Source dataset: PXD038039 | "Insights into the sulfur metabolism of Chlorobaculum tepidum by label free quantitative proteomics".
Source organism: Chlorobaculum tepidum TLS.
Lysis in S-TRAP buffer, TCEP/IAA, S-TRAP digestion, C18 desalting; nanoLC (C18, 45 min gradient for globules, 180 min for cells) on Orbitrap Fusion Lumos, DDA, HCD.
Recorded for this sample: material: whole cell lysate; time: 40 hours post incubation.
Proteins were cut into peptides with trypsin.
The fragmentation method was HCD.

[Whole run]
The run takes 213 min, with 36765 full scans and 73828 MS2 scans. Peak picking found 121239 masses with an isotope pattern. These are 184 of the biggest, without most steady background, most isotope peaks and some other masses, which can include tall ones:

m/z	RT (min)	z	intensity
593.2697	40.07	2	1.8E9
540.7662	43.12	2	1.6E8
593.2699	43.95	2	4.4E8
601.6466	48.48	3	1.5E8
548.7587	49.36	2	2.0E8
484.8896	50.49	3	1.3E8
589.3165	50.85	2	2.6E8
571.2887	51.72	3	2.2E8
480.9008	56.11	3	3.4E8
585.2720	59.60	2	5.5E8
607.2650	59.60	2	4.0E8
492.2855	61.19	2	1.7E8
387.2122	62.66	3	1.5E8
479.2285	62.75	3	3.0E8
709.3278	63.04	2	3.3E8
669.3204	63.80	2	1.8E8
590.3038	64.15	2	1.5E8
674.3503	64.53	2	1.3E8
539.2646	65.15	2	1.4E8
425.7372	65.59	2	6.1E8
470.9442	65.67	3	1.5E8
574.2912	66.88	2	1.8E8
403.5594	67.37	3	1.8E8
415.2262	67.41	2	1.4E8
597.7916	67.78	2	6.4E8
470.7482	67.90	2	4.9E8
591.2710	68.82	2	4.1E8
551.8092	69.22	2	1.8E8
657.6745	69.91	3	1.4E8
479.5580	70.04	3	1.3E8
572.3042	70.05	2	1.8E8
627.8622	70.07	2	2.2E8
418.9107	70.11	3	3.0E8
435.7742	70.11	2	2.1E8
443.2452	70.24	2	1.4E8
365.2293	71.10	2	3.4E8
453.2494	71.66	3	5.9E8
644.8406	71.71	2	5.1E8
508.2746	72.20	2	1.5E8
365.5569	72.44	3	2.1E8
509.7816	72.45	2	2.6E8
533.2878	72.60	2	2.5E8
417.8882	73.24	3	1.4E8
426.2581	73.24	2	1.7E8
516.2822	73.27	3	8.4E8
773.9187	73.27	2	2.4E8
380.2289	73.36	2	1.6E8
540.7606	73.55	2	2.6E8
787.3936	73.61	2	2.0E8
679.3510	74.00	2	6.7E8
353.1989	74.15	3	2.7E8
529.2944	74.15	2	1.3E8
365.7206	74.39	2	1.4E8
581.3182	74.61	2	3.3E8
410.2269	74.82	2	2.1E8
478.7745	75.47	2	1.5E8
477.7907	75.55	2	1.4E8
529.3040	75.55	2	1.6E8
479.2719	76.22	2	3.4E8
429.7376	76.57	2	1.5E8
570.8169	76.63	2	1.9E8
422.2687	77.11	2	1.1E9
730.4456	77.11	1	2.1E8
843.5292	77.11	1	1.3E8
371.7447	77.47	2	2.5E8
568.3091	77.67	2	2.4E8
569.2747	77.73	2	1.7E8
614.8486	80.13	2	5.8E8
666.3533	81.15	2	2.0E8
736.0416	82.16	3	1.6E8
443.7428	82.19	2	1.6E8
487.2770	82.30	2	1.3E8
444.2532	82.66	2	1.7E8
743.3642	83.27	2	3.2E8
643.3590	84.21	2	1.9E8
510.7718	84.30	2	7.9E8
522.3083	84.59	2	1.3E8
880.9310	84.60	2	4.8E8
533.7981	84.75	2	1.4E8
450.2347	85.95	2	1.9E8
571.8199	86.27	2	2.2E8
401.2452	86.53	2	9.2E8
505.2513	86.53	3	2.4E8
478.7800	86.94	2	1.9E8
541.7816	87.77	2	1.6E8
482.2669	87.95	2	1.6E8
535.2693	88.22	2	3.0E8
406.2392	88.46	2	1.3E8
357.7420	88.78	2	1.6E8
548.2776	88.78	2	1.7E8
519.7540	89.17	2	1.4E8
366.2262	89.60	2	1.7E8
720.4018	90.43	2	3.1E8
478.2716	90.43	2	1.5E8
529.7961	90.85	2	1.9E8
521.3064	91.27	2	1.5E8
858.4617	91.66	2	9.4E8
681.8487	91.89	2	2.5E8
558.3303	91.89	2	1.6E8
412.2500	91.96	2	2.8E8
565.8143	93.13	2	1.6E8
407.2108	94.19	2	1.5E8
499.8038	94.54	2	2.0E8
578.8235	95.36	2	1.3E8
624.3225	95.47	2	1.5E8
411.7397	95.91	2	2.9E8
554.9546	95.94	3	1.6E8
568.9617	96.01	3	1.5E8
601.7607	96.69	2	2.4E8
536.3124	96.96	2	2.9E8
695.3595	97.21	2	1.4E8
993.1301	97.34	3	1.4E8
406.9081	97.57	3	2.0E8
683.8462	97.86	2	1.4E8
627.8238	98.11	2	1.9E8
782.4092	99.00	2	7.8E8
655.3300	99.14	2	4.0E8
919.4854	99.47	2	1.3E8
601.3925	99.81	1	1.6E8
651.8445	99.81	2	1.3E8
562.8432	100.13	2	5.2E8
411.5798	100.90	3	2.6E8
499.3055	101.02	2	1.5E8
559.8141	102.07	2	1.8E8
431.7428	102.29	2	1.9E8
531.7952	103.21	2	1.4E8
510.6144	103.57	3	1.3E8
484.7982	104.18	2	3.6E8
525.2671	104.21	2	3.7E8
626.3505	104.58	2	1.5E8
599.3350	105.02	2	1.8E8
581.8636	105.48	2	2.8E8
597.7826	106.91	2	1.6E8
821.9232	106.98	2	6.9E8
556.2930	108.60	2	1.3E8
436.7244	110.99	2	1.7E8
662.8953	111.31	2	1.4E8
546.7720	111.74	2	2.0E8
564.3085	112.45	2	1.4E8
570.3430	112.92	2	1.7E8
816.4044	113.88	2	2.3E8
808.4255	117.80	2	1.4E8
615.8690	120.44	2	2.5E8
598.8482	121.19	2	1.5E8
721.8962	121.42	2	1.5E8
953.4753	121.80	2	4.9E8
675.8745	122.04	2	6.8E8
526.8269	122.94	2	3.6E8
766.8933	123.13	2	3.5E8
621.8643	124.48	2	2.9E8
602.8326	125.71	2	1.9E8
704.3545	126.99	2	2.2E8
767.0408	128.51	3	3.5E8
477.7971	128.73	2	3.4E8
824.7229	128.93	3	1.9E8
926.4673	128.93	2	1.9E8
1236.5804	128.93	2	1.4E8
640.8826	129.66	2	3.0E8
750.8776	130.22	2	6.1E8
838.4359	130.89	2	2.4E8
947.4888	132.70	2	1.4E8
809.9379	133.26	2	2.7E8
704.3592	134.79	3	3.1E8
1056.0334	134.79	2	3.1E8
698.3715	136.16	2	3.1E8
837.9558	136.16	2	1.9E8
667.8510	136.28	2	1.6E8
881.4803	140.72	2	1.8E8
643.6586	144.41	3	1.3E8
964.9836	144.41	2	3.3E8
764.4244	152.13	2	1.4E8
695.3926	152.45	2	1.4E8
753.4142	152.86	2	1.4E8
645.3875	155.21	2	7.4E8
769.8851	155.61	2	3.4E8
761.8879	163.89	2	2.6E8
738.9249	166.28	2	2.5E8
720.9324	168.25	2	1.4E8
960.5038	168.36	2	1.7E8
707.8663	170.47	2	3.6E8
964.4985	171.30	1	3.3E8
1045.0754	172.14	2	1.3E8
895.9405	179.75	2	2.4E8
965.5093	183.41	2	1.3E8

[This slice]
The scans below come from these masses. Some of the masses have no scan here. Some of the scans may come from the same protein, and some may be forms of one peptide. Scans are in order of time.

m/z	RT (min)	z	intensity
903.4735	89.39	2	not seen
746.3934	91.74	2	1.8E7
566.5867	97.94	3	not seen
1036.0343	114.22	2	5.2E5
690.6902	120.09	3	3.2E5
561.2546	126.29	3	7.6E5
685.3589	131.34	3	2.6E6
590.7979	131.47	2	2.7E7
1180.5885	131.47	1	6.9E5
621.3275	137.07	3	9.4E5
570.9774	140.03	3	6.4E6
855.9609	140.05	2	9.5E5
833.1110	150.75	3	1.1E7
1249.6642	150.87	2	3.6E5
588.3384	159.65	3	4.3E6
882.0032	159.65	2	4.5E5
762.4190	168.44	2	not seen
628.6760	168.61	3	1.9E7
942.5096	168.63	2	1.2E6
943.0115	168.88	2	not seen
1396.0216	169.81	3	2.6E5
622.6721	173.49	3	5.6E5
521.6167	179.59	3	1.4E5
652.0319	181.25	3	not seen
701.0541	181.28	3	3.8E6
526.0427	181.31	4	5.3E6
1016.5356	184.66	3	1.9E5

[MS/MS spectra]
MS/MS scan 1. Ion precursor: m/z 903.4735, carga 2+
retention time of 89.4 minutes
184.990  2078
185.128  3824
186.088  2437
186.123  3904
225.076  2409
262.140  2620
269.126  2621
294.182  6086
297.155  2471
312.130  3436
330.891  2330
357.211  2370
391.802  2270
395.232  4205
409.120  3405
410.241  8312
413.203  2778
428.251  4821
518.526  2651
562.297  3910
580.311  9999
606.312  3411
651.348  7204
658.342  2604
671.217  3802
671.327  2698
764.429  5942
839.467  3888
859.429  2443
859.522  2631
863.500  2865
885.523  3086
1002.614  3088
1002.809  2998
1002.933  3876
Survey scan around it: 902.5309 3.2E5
Putative peptide: EGKLDQNSAVLAGQTFK [very strong]
From: Phosphate acyltransferase (plsX, Q8KAP3)
Ion assignments: 580.311 (y5), 410.241 (b4-H2O), 651.348 (y6), 294.182 (y2), 764.429 (y7), 428.251 (b4), 395.232 (y3), 562.297 (y5-H2O), 186.123 (int GK), 185.128 (int LA), 863.500 (y8), 297.155 (b3-H2O), 186.088 (int GQ), 357.211 (int KLD)

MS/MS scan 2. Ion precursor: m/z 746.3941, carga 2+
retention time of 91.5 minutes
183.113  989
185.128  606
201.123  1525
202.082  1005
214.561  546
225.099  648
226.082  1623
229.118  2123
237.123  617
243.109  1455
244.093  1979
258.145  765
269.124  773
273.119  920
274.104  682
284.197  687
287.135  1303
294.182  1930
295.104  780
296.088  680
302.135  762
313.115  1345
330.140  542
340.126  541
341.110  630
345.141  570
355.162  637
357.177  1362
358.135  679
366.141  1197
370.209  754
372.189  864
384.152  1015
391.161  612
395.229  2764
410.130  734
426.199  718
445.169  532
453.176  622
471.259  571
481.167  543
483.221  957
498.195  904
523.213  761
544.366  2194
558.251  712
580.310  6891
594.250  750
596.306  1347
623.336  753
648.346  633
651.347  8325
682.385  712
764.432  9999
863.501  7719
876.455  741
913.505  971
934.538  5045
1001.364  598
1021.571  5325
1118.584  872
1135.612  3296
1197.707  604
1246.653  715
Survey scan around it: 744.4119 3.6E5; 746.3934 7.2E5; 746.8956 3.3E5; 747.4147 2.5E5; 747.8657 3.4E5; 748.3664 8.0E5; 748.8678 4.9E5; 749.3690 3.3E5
Compared with scan 1, this peptide measures about 314.16 Da lighter. The peaks in common include that scan's y2, y3, y5, y6, y7 and y8.
Putative peptide: LDQNSAVLAGQTFK [very strong]
From: Phosphate acyltransferase (plsX, Q8KAP3)
Ion assignments: 764.432 (y7), 651.347 (y6), 863.501 (y8), 580.310 (y5), 1021.571 (y10), 934.538 (y9), 1135.612 (y11), 395.229 (y3), 229.118 (b2), 244.093 (int DQ), 294.182 (y2), 201.123 (a2), 243.109 (int QN), 357.177 (b3), 287.135 (int GQT), 202.082 (int NS), 273.119 (int NSA), 1118.584 (y11-NH3), 372.189 (int NSAV), 269.124 (int GQT-H2O), 258.145 (int SAV), 370.209 (int LAGQ), 623.336 (y12-H2O++), 1246.653 (y12-NH3), 558.251 (b5), 284.197 (int AVL), 358.135 (int DQN), 185.128 (int LA), 330.140 (int QNS), 445.169 (int DQNS)

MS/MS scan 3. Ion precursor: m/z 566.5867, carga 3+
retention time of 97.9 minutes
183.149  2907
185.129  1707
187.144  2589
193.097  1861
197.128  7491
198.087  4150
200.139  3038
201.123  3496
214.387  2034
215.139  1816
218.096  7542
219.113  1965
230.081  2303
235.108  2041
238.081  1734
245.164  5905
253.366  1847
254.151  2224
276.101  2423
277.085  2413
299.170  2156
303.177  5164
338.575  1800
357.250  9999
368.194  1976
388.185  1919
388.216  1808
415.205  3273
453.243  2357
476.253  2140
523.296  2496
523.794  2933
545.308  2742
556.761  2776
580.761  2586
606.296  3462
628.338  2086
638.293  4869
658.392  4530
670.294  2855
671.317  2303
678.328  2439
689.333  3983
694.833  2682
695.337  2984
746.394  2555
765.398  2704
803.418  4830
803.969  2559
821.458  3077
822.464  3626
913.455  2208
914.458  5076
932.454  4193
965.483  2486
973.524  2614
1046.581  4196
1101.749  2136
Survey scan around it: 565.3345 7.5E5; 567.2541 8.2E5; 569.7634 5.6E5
Putative peptide: NMIYM(+15.99)AEHM(+15.99)IEQR [moderate]; else NM(+15.99)IYMAEHM(+15.99)IEQR [very weak]
These differ only in where the modification sits.
From: Phosphate acyltransferase (plsX, Q8KAP3)
Ion assignments, assuming the first: 218.096 (a2), 303.177 (y2), 638.293 (y10-CH4SO++), 415.205 (y6++), 670.294 (y10++), 545.308 (y4), 765.398 (y6-CH4SO), 965.483 (y8-CH4SO), 628.338 (y5-CH4SO)

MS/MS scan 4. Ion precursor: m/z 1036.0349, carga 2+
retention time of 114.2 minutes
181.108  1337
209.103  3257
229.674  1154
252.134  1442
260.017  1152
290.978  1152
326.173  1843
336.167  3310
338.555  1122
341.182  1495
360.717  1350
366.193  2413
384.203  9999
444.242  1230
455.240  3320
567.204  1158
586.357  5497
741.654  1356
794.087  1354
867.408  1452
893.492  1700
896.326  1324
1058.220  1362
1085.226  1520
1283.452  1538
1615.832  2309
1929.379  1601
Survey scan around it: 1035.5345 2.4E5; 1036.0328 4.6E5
Putative peptide: FVHAPEVITM(+15.99)EDVPATAVK selected as M+1 [weak]
From: Phosphate acyltransferase (plsX, Q8KAP3), if the peptide is right
Ion assignments: 384.203 (b3), 586.357 (y6), 455.240 (b4), 209.103 (int HA), 366.193 (b3-H2O), 1615.832 (y15), 326.173 (int PEV), 893.492 (b8), 341.182 (int PATA), 181.108 (int HA-CO)

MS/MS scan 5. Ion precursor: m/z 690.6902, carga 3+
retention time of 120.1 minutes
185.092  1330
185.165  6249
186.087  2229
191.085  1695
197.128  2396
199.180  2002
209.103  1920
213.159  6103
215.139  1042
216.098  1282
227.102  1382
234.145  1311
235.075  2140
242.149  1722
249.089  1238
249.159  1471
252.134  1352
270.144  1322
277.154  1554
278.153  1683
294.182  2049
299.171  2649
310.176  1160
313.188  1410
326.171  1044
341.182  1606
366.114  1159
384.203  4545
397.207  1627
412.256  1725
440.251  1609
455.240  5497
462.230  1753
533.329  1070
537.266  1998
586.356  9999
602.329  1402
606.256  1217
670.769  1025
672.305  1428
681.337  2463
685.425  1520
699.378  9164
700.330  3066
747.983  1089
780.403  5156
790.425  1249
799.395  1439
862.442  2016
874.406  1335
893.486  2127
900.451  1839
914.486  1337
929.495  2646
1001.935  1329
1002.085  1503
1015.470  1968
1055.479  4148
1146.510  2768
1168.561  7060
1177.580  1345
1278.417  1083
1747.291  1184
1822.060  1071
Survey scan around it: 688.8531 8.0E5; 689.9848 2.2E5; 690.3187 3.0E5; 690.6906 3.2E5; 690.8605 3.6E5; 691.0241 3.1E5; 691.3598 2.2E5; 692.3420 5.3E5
Putative peptide: FVHAPEVITM(+15.99)EDVPATAVK [strong]
From: Phosphate acyltransferase (plsX, Q8KAP3)
Ion assignments: 586.356 (y6), 455.240 (b4), 780.403 (b7), 384.203 (b3), 929.495 (y9), 681.337 (b6), 893.486 (b8), 397.207 (int APEV), 440.251 (int PATAV), 341.182 (int PATA), 685.425 (y7), 252.134 (int PAT-H2O), 1177.580 (y11), 270.144 (int PAT), 326.171 (int PEV)

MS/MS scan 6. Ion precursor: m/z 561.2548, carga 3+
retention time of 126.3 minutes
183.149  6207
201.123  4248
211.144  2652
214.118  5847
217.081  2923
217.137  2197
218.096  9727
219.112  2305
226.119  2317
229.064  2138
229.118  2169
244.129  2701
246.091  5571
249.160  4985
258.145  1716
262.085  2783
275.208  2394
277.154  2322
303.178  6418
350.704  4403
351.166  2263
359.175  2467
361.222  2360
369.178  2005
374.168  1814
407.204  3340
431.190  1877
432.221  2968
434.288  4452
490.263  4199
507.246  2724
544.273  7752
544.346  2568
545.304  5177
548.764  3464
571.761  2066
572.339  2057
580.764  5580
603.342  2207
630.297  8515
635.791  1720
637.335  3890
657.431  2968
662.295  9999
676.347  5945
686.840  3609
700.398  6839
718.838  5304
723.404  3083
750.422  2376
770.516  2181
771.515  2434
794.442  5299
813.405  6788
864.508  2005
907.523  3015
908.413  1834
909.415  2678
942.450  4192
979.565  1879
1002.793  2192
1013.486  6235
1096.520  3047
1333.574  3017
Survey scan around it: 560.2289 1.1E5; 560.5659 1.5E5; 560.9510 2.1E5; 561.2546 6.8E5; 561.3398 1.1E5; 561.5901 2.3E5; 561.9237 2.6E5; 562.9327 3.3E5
Putative peptide: NMIYM(+15.99)AEHMIEQR [very strong]
From: Phosphate acyltransferase (plsX, Q8KAP3)
Ion assignments: 662.295 (y10++), 218.096 (a2), 630.297 (y10-CH4SO++), 813.405 (y6), 303.178 (y2), 1013.486 (y8), 676.347 (y5), 580.764 (y9++), 246.091 (b2), 718.838 (y11++), 545.304 (y4), 942.450 (y7), 686.840 (y11-CH4SO++), 548.764 (y9-CH4SO++), 407.204 (y6++), 1096.520 (y9-CH4SO), 432.221 (y3), 507.246 (y8++), 359.175 (b3), 229.064 (b2-NH3), 571.761 (y9-H2O++)

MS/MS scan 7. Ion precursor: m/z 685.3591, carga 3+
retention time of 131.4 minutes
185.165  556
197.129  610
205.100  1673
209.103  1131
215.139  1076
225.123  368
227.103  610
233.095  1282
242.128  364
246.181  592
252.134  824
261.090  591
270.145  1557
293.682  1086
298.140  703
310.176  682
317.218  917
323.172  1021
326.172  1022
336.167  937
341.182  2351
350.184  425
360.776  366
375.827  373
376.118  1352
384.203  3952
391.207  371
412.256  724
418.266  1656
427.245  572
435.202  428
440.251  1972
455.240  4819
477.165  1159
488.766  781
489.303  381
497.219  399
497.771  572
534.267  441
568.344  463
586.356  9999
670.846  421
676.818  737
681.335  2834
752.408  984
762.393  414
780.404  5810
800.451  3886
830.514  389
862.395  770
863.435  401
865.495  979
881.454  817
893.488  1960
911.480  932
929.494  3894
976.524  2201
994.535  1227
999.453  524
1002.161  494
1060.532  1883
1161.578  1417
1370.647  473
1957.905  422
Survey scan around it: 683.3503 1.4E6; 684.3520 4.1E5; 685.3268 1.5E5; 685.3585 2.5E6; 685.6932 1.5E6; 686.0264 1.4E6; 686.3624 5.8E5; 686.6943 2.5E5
Compared with scan 5, the neutral mass is about 15.99 Da lighter. The peaks in common include scan 5's b3, b4, b6, b7, b8, y6 and y9. Shifted by that mass: that scan's y11 to 1161.578.
Putative peptide: FVHAPEVITMEDVPATAVK [very strong]
From: Phosphate acyltransferase (plsX, Q8KAP3)
Ion assignments: 586.356 (y6), 780.404 (b7), 455.240 (b4), 384.203 (b3), 929.494 (y9), 800.451 (y8), 681.335 (b6), 341.182 (int PATA), 976.524 (b9-H2O), 440.251 (int PATAV), 893.488 (b8), 1060.532 (y10), 205.100 (int TM-CO), 418.266 (y4), 270.145 (int PAT), 1161.578 (y11), 376.118 (int MED), 233.095 (int TM), 994.535 (b9), 477.165 (int TMED), 209.103 (int HA), 293.682 (y6++), 215.139 (int IT), 326.172 (int PEV), 752.408 (a7), 865.495 (a8), 911.480 (y9-H2O), 317.218 (y3), 252.134 (int PAT-H2O), 488.766 (b9-H2O++), 298.140 (int APE), 227.103 (int PE), 197.129 (int VP), 246.181 (y2), 261.090 (int ME), 497.771 (b9++), 427.245 (a4), 568.344 (y6-H2O), 435.202 (int HAPE), 762.393 (b7-H2O), 489.303 (y5)

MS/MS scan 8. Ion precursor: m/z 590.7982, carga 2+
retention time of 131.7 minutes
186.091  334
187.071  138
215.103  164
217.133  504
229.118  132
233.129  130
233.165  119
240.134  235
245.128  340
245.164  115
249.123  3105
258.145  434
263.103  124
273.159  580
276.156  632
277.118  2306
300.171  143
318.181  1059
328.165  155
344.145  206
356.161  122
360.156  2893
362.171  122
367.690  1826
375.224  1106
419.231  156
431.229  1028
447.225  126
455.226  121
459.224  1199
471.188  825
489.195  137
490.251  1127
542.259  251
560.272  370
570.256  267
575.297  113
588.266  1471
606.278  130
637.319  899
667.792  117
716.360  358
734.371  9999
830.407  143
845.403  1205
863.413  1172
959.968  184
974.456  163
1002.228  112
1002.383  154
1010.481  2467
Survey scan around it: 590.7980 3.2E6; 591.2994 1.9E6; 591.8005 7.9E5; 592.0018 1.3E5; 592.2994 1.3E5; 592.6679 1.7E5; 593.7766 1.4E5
Putative peptide: GIFEPFDVEK [very strong]
From: Phosphate acyltransferase (plsX, Q8KAP3)
Ion assignments: 734.371 (y6), 249.123 (int FE-CO), 360.156 (int PFD), 1010.481 (y8), 277.118 (int FE), 367.690 (y6++), 588.266 (int PFDVE), 845.403 (y7-H2O), 459.224 (int PFDV), 863.413 (y7), 490.251 (y4), 375.224 (y3), 318.181 (b3), 637.319 (y5), 276.156 (y2), 217.133 (int PF-CO), 258.145 (y2-H2O), 716.360 (y6-H2O), 245.128 (int PF), 344.145 (int DVE), 215.103 (int DV), 419.231 (a4), 300.171 (b3-H2O), 489.195 (int EPFD), 229.118 (int VE), 447.225 (b4), 263.103 (int FD), 362.171 (int FDV)

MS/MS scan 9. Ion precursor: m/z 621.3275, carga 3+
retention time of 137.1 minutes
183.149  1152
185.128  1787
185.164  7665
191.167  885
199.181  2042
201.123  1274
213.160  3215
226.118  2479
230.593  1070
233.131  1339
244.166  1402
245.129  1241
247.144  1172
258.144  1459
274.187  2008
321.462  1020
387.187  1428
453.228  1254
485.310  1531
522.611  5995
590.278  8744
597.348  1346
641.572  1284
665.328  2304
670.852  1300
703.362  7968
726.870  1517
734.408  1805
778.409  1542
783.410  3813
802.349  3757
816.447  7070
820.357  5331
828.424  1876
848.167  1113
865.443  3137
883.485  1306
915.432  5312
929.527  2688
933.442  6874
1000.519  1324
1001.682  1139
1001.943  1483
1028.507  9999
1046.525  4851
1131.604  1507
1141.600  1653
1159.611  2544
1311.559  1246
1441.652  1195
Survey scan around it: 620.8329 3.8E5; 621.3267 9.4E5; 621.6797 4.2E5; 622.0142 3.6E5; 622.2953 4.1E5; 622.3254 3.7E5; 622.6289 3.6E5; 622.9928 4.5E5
Putative peptide: ESGNRFEILLIGQEEK [strong]
From: Phosphate acyltransferase (plsX, Q8KAP3)
Ion assignments: 1028.507 (b9-H2O), 590.278 (y5), 703.362 (y6), 816.447 (y7), 933.442 (b8), 820.357 (b7), 915.432 (b8-H2O), 1046.525 (b9), 802.349 (b7-H2O), 929.527 (y8), 1159.611 (b10), 1141.600 (b10-H2O), 258.144 (y2-H2O), 387.187 (y3-H2O)

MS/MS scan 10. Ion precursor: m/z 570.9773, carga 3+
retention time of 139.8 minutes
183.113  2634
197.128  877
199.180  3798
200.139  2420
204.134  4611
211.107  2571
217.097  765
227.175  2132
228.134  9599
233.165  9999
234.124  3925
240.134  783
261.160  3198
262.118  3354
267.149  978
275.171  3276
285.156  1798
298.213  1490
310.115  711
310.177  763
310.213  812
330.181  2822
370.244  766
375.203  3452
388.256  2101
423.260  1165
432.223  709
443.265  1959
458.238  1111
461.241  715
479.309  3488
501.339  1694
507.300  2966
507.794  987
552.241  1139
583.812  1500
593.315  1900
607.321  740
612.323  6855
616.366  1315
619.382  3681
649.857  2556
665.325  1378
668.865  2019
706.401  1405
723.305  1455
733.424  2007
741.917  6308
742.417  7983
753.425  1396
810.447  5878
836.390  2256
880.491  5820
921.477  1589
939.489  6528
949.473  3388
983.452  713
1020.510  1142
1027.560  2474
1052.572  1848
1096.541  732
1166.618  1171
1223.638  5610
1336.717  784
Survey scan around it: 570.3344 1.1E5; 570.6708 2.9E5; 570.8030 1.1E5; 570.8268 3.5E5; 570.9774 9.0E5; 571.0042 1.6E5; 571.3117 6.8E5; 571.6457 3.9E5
Putative peptide: INFIGNIEGHDILAGK [very strong]
From: Phosphate acyltransferase (plsX, Q8KAP3)
Ion assignments: 228.134 (b2), 612.323 (y12++), 939.489 (y9), 810.447 (y8), 1223.638 (y12), 204.134 (y2), 375.203 (b3), 275.171 (y3), 211.107 (b2-NH3), 200.139 (a2), 388.256 (y4), 668.865 (y13++), 1052.572 (y10), 285.156 (int IGN), 501.339 (y5), 921.477 (y9-H2O), 583.812 (y11++), 298.213 (int ILA), 753.425 (y7), 616.366 (y6), 1166.618 (y11), 1336.717 (y13), 370.244 (y4-H2O), 461.241 (y9-H2O++), 310.115 (int GHD), 432.223 (int NFIG)
Probably mixed in: IFFNPVLYK, 2+, precursor 570.83. Ions: 261.160 (b2), 310.177 (y2), 423.260 (y3), 619.382 (y5), 733.424 (y6), 880.491 (y7), 1027.560 (y8)

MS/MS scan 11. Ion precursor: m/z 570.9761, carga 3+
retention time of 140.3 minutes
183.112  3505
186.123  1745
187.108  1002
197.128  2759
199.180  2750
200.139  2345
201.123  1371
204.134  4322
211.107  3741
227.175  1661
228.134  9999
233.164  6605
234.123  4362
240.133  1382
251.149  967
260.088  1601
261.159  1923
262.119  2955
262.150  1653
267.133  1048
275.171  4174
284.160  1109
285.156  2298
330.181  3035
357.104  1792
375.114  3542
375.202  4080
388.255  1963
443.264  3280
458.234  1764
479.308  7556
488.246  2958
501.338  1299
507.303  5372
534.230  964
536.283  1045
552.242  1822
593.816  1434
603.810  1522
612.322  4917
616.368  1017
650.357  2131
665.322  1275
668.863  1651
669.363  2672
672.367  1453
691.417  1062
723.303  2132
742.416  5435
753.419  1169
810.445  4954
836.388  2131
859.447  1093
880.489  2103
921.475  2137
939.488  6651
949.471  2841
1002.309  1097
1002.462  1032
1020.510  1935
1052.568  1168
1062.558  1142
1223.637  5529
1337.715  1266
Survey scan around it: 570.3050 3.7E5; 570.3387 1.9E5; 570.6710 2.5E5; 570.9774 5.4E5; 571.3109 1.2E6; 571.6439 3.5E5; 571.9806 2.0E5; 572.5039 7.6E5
The same precursor as scan 10. The peaks in common include that scan's y6, y7, y8, y9, y10, y12, y12++ and y13++.
Putative peptide: INFIGNIEGHDILAGK [very strong]
From: Phosphate acyltransferase (plsX, Q8KAP3)
Ion assignments: 228.134 (b2), 939.488 (y9), 1223.637 (y12), 810.445 (y8), 612.322 (y12++), 204.134 (y2), 275.171 (y3), 375.202 (b3), 211.107 (b2-NH3), 669.363 (y13++ isotope), 200.139 (a2), 285.156 (int IGN), 921.475 (y9-H2O), 388.255 (y4), 186.123 (y2-H2O), 668.863 (y13++), 603.810 (y12-NH3++), 501.338 (y5), 753.419 (y7), 1052.568 (y10), 616.368 (y6), 187.108 (y2-NH3)

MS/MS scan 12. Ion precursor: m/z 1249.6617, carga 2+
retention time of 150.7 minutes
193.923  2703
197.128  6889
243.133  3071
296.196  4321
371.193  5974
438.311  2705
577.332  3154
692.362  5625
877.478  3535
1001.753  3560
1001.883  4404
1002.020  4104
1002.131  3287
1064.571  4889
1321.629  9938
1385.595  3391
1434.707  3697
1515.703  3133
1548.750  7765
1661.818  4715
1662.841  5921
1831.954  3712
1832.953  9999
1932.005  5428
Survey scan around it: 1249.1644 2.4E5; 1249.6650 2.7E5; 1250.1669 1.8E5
Putative peptide: IEQPVVGLLNIGEEEGKGPDYLK selected as M+1 [moderate]; else IEQPVVGLLN(+0.98)IGEEEGKGPDYLK [very weak]
Either deamidation, or the instrument picked a heavier isotope.
From: Phosphate acyltransferase (plsX, Q8KAP3)
Ion assignments, assuming the first: 1832.953 (y17 isotope), 1321.629 (y12), 1548.750 (y14), 197.128 (int PV), 371.193 (b3), 692.362 (y6), 1661.818 (y15), 296.196 (int PVV), 1831.954 (y17), 1434.707 (y13), 877.478 (y8), 243.133 (b2)

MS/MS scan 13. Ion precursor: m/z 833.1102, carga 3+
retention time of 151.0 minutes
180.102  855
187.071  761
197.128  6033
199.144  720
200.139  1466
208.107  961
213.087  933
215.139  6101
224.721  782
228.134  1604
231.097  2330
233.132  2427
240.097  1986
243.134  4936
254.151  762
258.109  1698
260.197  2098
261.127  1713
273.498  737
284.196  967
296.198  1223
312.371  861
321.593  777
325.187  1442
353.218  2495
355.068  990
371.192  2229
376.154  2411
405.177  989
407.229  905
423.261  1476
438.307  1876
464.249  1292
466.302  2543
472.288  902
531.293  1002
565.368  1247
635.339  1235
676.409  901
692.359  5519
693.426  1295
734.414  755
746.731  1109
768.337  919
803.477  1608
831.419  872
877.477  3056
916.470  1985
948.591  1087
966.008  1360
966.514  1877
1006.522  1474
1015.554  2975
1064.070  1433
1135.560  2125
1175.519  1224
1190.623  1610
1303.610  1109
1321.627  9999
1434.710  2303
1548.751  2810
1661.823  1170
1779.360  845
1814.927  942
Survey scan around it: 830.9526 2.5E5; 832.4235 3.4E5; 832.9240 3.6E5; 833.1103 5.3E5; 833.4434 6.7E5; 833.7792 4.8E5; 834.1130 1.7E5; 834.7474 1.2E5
Putative peptide: IEQPVVGLLNIGEEEGKGPDYLK [very strong]
From: Phosphate acyltransferase (plsX, Q8KAP3)
Ion assignments: 1321.627 (y12), 215.139 (a2), 197.128 (int PV), 692.359 (y6), 243.134 (b2), 877.477 (y8), 1548.751 (y14), 466.302 (int PVVGL), 353.218 (int PVVG), 1434.710 (y13), 371.192 (b3), 1135.560 (y10), 260.197 (y2), 240.097 (int EQ-H2O), 916.470 (y17++), 966.514 (y18++ isotope), 258.109 (int EQ), 228.134 (int LN), 423.261 (y3), 1006.522 (y9), 200.139 (int LN-CO), 325.187 (int QPV), 1064.070 (y20++), 966.008 (y18++), 635.339 (y5), 296.198 (int PVV), 1661.823 (y15), 1303.610 (y12-H2O), 284.196 (int GLL), 1814.927 (y17-NH3), 213.087 (int PD), 831.419 (y15++), 187.071 (int GE), 199.144 (int VV)

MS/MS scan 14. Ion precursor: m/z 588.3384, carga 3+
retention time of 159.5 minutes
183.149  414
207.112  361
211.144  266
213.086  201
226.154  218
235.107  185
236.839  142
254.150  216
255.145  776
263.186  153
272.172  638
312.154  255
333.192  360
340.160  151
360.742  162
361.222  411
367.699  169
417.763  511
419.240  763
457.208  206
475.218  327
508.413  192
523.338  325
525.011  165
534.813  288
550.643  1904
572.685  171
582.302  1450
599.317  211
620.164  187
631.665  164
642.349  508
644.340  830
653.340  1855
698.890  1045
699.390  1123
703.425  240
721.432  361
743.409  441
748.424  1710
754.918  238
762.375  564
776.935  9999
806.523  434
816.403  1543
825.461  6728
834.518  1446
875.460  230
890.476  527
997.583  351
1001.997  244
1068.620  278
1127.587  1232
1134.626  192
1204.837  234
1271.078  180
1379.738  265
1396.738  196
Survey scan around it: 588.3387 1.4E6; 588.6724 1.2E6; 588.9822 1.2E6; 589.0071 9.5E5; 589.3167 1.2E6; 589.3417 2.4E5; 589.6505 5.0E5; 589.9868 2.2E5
Putative peptide: IPGVLRPTIYAYFPR [very strong]
From: Phosphate acyltransferase (plsX, Q8KAP3)
Ion assignments: 776.935 (y13++), 825.461 (y14++), 550.643 (y14+++), 653.340 (y5), 748.424 (y12++), 816.403 (y6), 582.302 (y4), 834.518 (b8), 1127.587 (y9), 699.390 (y11++ isotope), 698.890 (y11++), 255.145 (y2-NH3), 419.240 (y3), 272.172 (y2), 417.763 (b8++), 642.349 (y10++), 806.523 (a8), 183.149 (a2), 207.112 (int YA-CO), 523.338 (int PGVLR), 211.144 (b2), 1379.738 (y11-NH3), 254.150 (int PGV), 235.107 (int YA)

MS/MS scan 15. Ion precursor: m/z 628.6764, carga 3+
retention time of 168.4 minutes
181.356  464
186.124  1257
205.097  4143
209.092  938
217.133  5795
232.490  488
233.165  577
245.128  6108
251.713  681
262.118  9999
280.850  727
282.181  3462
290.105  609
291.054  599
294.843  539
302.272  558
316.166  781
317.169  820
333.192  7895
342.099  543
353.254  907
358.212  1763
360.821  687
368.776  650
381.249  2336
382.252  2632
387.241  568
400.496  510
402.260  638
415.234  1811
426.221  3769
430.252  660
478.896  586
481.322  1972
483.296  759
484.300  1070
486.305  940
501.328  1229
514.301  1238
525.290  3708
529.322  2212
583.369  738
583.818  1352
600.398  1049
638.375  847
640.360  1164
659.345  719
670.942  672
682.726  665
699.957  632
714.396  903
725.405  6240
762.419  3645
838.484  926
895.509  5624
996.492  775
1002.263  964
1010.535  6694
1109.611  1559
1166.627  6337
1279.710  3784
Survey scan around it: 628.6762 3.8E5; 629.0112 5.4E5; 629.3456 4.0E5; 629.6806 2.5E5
Putative peptide: FGGVPFLGVDGISIVGHGR [very strong]
From: Phosphate acyltransferase (plsX, Q8KAP3)
Ion assignments: 262.118 (b3), 1010.535 (y10), 1166.627 (y12), 725.405 (y7), 245.128 (int PF), 217.133 (int PF-CO), 895.509 (y9), 205.097 (b2), 1279.710 (y13), 426.221 (y4), 525.290 (y5), 762.419 (y15++), 415.234 (int PFLG), 358.212 (int PFL), 1109.611 (y11), 583.818 (y12++), 514.301 (int PFLGV), 640.360 (y13++), 838.484 (y8), 638.375 (y6)

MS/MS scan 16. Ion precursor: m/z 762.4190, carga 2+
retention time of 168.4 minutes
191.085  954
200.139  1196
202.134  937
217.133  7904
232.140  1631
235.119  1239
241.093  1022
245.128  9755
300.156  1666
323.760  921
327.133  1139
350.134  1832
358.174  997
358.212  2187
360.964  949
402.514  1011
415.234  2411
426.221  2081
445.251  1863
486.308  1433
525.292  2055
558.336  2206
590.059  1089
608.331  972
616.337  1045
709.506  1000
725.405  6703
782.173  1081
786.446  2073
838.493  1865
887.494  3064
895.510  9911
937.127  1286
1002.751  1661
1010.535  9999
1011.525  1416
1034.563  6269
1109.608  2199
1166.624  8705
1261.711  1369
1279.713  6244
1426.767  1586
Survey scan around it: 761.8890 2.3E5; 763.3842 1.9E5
Against scan 15, this peptide measures about 360.18 Da lighter. Shared peaks include scan 15's y5, y7, y8, y9, y10, y11, y12 and y13.
Putative peptide: PFLGVDGISIVGHGR [very strong]
From: Phosphate acyltransferase (plsX, Q8KAP3)
Ion assignments: 1010.535 (y10), 895.510 (y9), 245.128 (b2), 1166.624 (y12), 217.133 (a2), 725.405 (y7), 1279.713 (y13), 415.234 (b4), 1109.608 (y11), 358.212 (b3), 426.221 (y4), 525.292 (y5), 838.493 (y8), 232.140 (y2), 1426.767 (y14), 1261.711 (y13-H2O)

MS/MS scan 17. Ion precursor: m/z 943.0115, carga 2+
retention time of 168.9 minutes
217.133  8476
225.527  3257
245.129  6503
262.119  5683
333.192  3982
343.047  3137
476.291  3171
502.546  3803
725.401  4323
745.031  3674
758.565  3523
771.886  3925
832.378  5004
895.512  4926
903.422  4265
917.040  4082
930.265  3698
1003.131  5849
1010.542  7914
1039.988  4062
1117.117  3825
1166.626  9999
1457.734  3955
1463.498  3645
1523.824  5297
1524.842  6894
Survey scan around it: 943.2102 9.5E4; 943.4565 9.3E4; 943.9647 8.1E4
Putative peptide: FGGVPFLGVDGISIVGHGR selected as M+1 [strong]
From: Phosphate acyltransferase (plsX, Q8KAP3)
Ion assignments: 1166.626 (y12), 1010.542 (y10), 262.119 (b3), 1523.824 (y15), 895.512 (y9), 725.401 (y7)

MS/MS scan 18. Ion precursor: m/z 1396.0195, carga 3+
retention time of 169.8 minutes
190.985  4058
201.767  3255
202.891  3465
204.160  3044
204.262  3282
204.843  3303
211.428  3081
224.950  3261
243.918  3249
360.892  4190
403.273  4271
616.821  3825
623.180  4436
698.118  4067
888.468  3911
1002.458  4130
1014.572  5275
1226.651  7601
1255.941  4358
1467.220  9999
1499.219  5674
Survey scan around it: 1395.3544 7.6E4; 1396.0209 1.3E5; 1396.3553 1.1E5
Putative peptide: no peptide assigned

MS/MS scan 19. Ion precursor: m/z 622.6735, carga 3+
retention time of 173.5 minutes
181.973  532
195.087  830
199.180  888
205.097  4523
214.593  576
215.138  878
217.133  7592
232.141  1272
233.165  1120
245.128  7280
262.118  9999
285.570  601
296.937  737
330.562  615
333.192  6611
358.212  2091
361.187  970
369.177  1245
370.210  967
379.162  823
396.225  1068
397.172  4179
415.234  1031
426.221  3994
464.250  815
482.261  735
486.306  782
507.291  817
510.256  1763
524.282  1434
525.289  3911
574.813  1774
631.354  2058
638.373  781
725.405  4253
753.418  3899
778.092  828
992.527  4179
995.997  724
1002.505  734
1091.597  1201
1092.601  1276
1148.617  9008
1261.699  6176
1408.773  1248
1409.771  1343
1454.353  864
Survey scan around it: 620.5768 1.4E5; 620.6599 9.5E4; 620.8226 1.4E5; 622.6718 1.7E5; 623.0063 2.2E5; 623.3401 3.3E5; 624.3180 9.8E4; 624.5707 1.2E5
Relative to scan 15, the neutral mass is about 18.01 Da lighter. The peaks in common include that scan's b2, b3, y4, y5, y6 and y7. Shifted by that mass, divided by the ion's charge: that scan's y10 to 992.527, y11 to 1091.597, y12 to 1148.617, y12++ to 574.813, y13 to 1261.699.
Putative peptide: FGGVPFLGVD(-18.01)GISIVGHGR [strong]
From: Phosphate acyltransferase (plsX, Q8KAP3)
Ion assignments: 262.118 (b3), 1148.617 (y12), 217.133 (int PF-CO), 245.128 (int PF), 333.192 (a4), 1261.699 (y13), 205.097 (b2), 725.405 (y7), 992.527 (y10), 426.221 (y4), 525.289 (y5), 753.418 (y15++), 358.212 (int PFL), 631.354 (y13++), 574.813 (y12++), 1409.771 (y14 isotope), 1092.601 (y11 isotope), 232.141 (y2), 1408.773 (y14), 1091.597 (y11), 415.234 (int PFLG), 361.187 (b4), 195.087 (int GH), 638.373 (y6)

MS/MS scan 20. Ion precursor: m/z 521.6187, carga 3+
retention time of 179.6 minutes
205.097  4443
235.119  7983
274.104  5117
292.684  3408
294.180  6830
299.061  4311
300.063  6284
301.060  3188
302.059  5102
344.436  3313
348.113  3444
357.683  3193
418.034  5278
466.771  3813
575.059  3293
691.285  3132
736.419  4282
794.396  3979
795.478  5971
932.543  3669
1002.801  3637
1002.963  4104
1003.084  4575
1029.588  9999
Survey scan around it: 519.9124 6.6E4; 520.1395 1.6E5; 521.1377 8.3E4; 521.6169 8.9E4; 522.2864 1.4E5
Putative peptide: FGESIPHFLGAIFK [strong]
From: Phosphate acyltransferase (plsX, Q8KAP3)
Ion assignments: 1029.588 (y9), 294.180 (y2), 795.478 (y7), 274.104 (int GES), 205.097 (b2), 466.771 (y8++), 932.543 (y8)

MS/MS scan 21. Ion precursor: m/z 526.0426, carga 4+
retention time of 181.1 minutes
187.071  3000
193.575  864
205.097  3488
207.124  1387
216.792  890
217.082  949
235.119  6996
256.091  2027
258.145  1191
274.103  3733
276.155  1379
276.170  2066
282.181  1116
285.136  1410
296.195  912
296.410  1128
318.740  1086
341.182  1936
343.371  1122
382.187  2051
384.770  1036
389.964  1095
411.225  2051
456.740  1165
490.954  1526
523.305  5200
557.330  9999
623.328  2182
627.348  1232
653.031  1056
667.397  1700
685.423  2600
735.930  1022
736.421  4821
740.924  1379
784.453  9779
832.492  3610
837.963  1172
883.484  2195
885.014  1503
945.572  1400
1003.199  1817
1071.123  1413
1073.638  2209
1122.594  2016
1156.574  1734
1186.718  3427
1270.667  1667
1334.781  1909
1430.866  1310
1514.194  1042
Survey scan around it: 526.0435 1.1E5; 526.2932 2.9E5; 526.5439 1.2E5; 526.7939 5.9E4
Against scan 20, this peptide measures about 538.31 Da heavier. Shared peaks include that scan's b2. Moved by the same mass, divided by the ion's charge: that scan's y2 to 832.492 (y7 here), y8++ to 735.930 (y13++ here).
Putative peptide: FGESIPHFLGAIFKPALEK [very strong]
From: Phosphate acyltransferase (plsX, Q8KAP3)
Ion assignments: 557.330 (y5), 784.453 (y14++), 235.119 (int PH), 523.305 (y14+++), 274.103 (int GES), 832.492 (y7), 205.097 (b2), 1186.718 (y11), 187.071 (int GE), 685.423 (y6), 1073.638 (y10), 623.328 (int PHFLGA), 276.170 (int FK), 382.187 (int PHF), 411.225 (int PALE), 256.091 (int GES-H2O), 1156.574 (b11), 667.397 (y12++), 490.954 (y13+++), 285.136 (int HF), 945.572 (y8), 207.124 (int PH-CO), 276.155 (y2), 258.145 (y2-H2O), 282.181 (int PAL), 735.930 (y13++), 217.082 (int ES)

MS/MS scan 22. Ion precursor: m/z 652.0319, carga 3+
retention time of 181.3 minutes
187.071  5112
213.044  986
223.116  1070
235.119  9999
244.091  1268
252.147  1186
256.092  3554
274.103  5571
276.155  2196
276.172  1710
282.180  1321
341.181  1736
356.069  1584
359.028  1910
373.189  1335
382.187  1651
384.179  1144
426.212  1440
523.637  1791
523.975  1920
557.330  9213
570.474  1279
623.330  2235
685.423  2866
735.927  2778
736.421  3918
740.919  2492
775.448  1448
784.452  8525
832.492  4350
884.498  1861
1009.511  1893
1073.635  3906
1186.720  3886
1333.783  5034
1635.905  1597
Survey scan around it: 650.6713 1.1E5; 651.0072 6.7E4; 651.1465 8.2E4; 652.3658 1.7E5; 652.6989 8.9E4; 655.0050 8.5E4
Compared with scan 21, the neutral mass is about 147.07 Da lighter. Recurring here: that scan's y2, y5, y6, y7, y10, y11, y13++ and y14++. Shifted by that mass: scan 21's b11 to 1009.511 (b10 here).
Putative peptide: GESIPHFLGAIFKPALEK [very strong]
From: Phosphate acyltransferase (plsX, Q8KAP3)
Ion assignments: 235.119 (int PH), 557.330 (y5), 784.452 (y14++), 274.103 (b3), 187.071 (b2), 1333.783 (y12), 832.492 (y7), 1073.635 (y10), 1186.720 (y11), 256.092 (b3-H2O), 685.423 (y6), 735.927 (y13++), 623.330 (int PHFLGA), 276.155 (y2), 1009.511 (b10), 276.172 (int FK), 382.187 (int PHF), 775.448 (y14-H2O++), 282.180 (int PAL)

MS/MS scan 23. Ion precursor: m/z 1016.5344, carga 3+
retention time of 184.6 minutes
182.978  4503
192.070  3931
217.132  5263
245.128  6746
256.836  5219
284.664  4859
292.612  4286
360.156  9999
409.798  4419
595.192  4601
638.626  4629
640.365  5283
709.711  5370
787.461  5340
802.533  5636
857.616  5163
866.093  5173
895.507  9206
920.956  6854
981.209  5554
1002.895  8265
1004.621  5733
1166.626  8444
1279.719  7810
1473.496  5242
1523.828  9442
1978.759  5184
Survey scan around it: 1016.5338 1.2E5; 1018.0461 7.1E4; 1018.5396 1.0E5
Putative peptide: GIFEPFDVEKFGGVPFLGVDGISIVGHGR selected as M+2 [weak]
From: Phosphate acyltransferase (plsX, Q8KAP3), if the peptide is right
Ion assignments: 360.156 (int PFD), 1523.828 (y15), 895.507 (y9), 1166.626 (y12), 1279.719 (y13), 640.365 (y13++)

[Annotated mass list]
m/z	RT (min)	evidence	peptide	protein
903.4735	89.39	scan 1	EGKLDQNSAVLAGQTFK	plsX
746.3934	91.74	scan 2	LDQNSAVLAGQTFK	plsX
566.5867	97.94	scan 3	NMIYM(+15.99)AEHM(+15.99)IEQR (site uncertain)	plsX
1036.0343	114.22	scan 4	FVHAPEVITM(+15.99)EDVPATAVK selected as M+1 (uncertain)	plsX, if the peptide is right
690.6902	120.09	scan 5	FVHAPEVITM(+15.99)EDVPATAVK	plsX
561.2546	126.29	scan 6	NMIYM(+15.99)AEHMIEQR	plsX
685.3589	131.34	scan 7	FVHAPEVITMEDVPATAVK	plsX
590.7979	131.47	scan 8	GIFEPFDVEK	plsX
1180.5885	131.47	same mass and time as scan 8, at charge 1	GIFEPFDVEK	plsX
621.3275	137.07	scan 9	ESGNRFEILLIGQEEK	plsX
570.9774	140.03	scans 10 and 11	INFIGNIEGHDILAGK	plsX
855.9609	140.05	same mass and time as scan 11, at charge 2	INFIGNIEGHDILAGK	plsX
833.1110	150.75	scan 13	IEQPVVGLLNIGEEEGKGPDYLK	plsX
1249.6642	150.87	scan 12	IEQPVVGLLNIGEEEGKGPDYLK selected as M+1 (uncertain)	plsX
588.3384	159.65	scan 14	IPGVLRPTIYAYFPR	plsX
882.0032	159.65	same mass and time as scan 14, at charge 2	IPGVLRPTIYAYFPR	plsX
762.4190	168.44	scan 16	PFLGVDGISIVGHGR	plsX
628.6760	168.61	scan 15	FGGVPFLGVDGISIVGHGR	plsX
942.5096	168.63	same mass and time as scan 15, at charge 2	FGGVPFLGVDGISIVGHGR	plsX
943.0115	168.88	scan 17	FGGVPFLGVDGISIVGHGR selected as M+1	plsX
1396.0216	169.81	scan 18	unlabelled	-
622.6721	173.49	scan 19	FGGVPFLGVD(-18.01)GISIVGHGR	plsX
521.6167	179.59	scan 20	FGESIPHFLGAIFK	plsX
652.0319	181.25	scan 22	GESIPHFLGAIFKPALEK	plsX
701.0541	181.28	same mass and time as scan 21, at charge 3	FGESIPHFLGAIFKPALEK	plsX
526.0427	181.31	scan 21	FGESIPHFLGAIFKPALEK	plsX
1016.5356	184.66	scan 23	GIFEPFDVEKFGGVPFLGVDGISIVGHGR selected as M+2 (uncertain)	plsX, if the peptide is right

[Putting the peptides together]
- Scans 1, 2, 3, 5, 6, 7, 8, 9, 10, 11, 12, 13, 14, 15, 16, 17, 19, 20, 21 and 22: 14 peptides of Phosphate acyltransferase (plsX, Q8KAP3). These scans cover residues 20-35, 52-70, 112-126, 165-187, 202-217, 234-252, 256-301 and 309-321 of its 331 residues. Scans 4 and 23 may belong here too.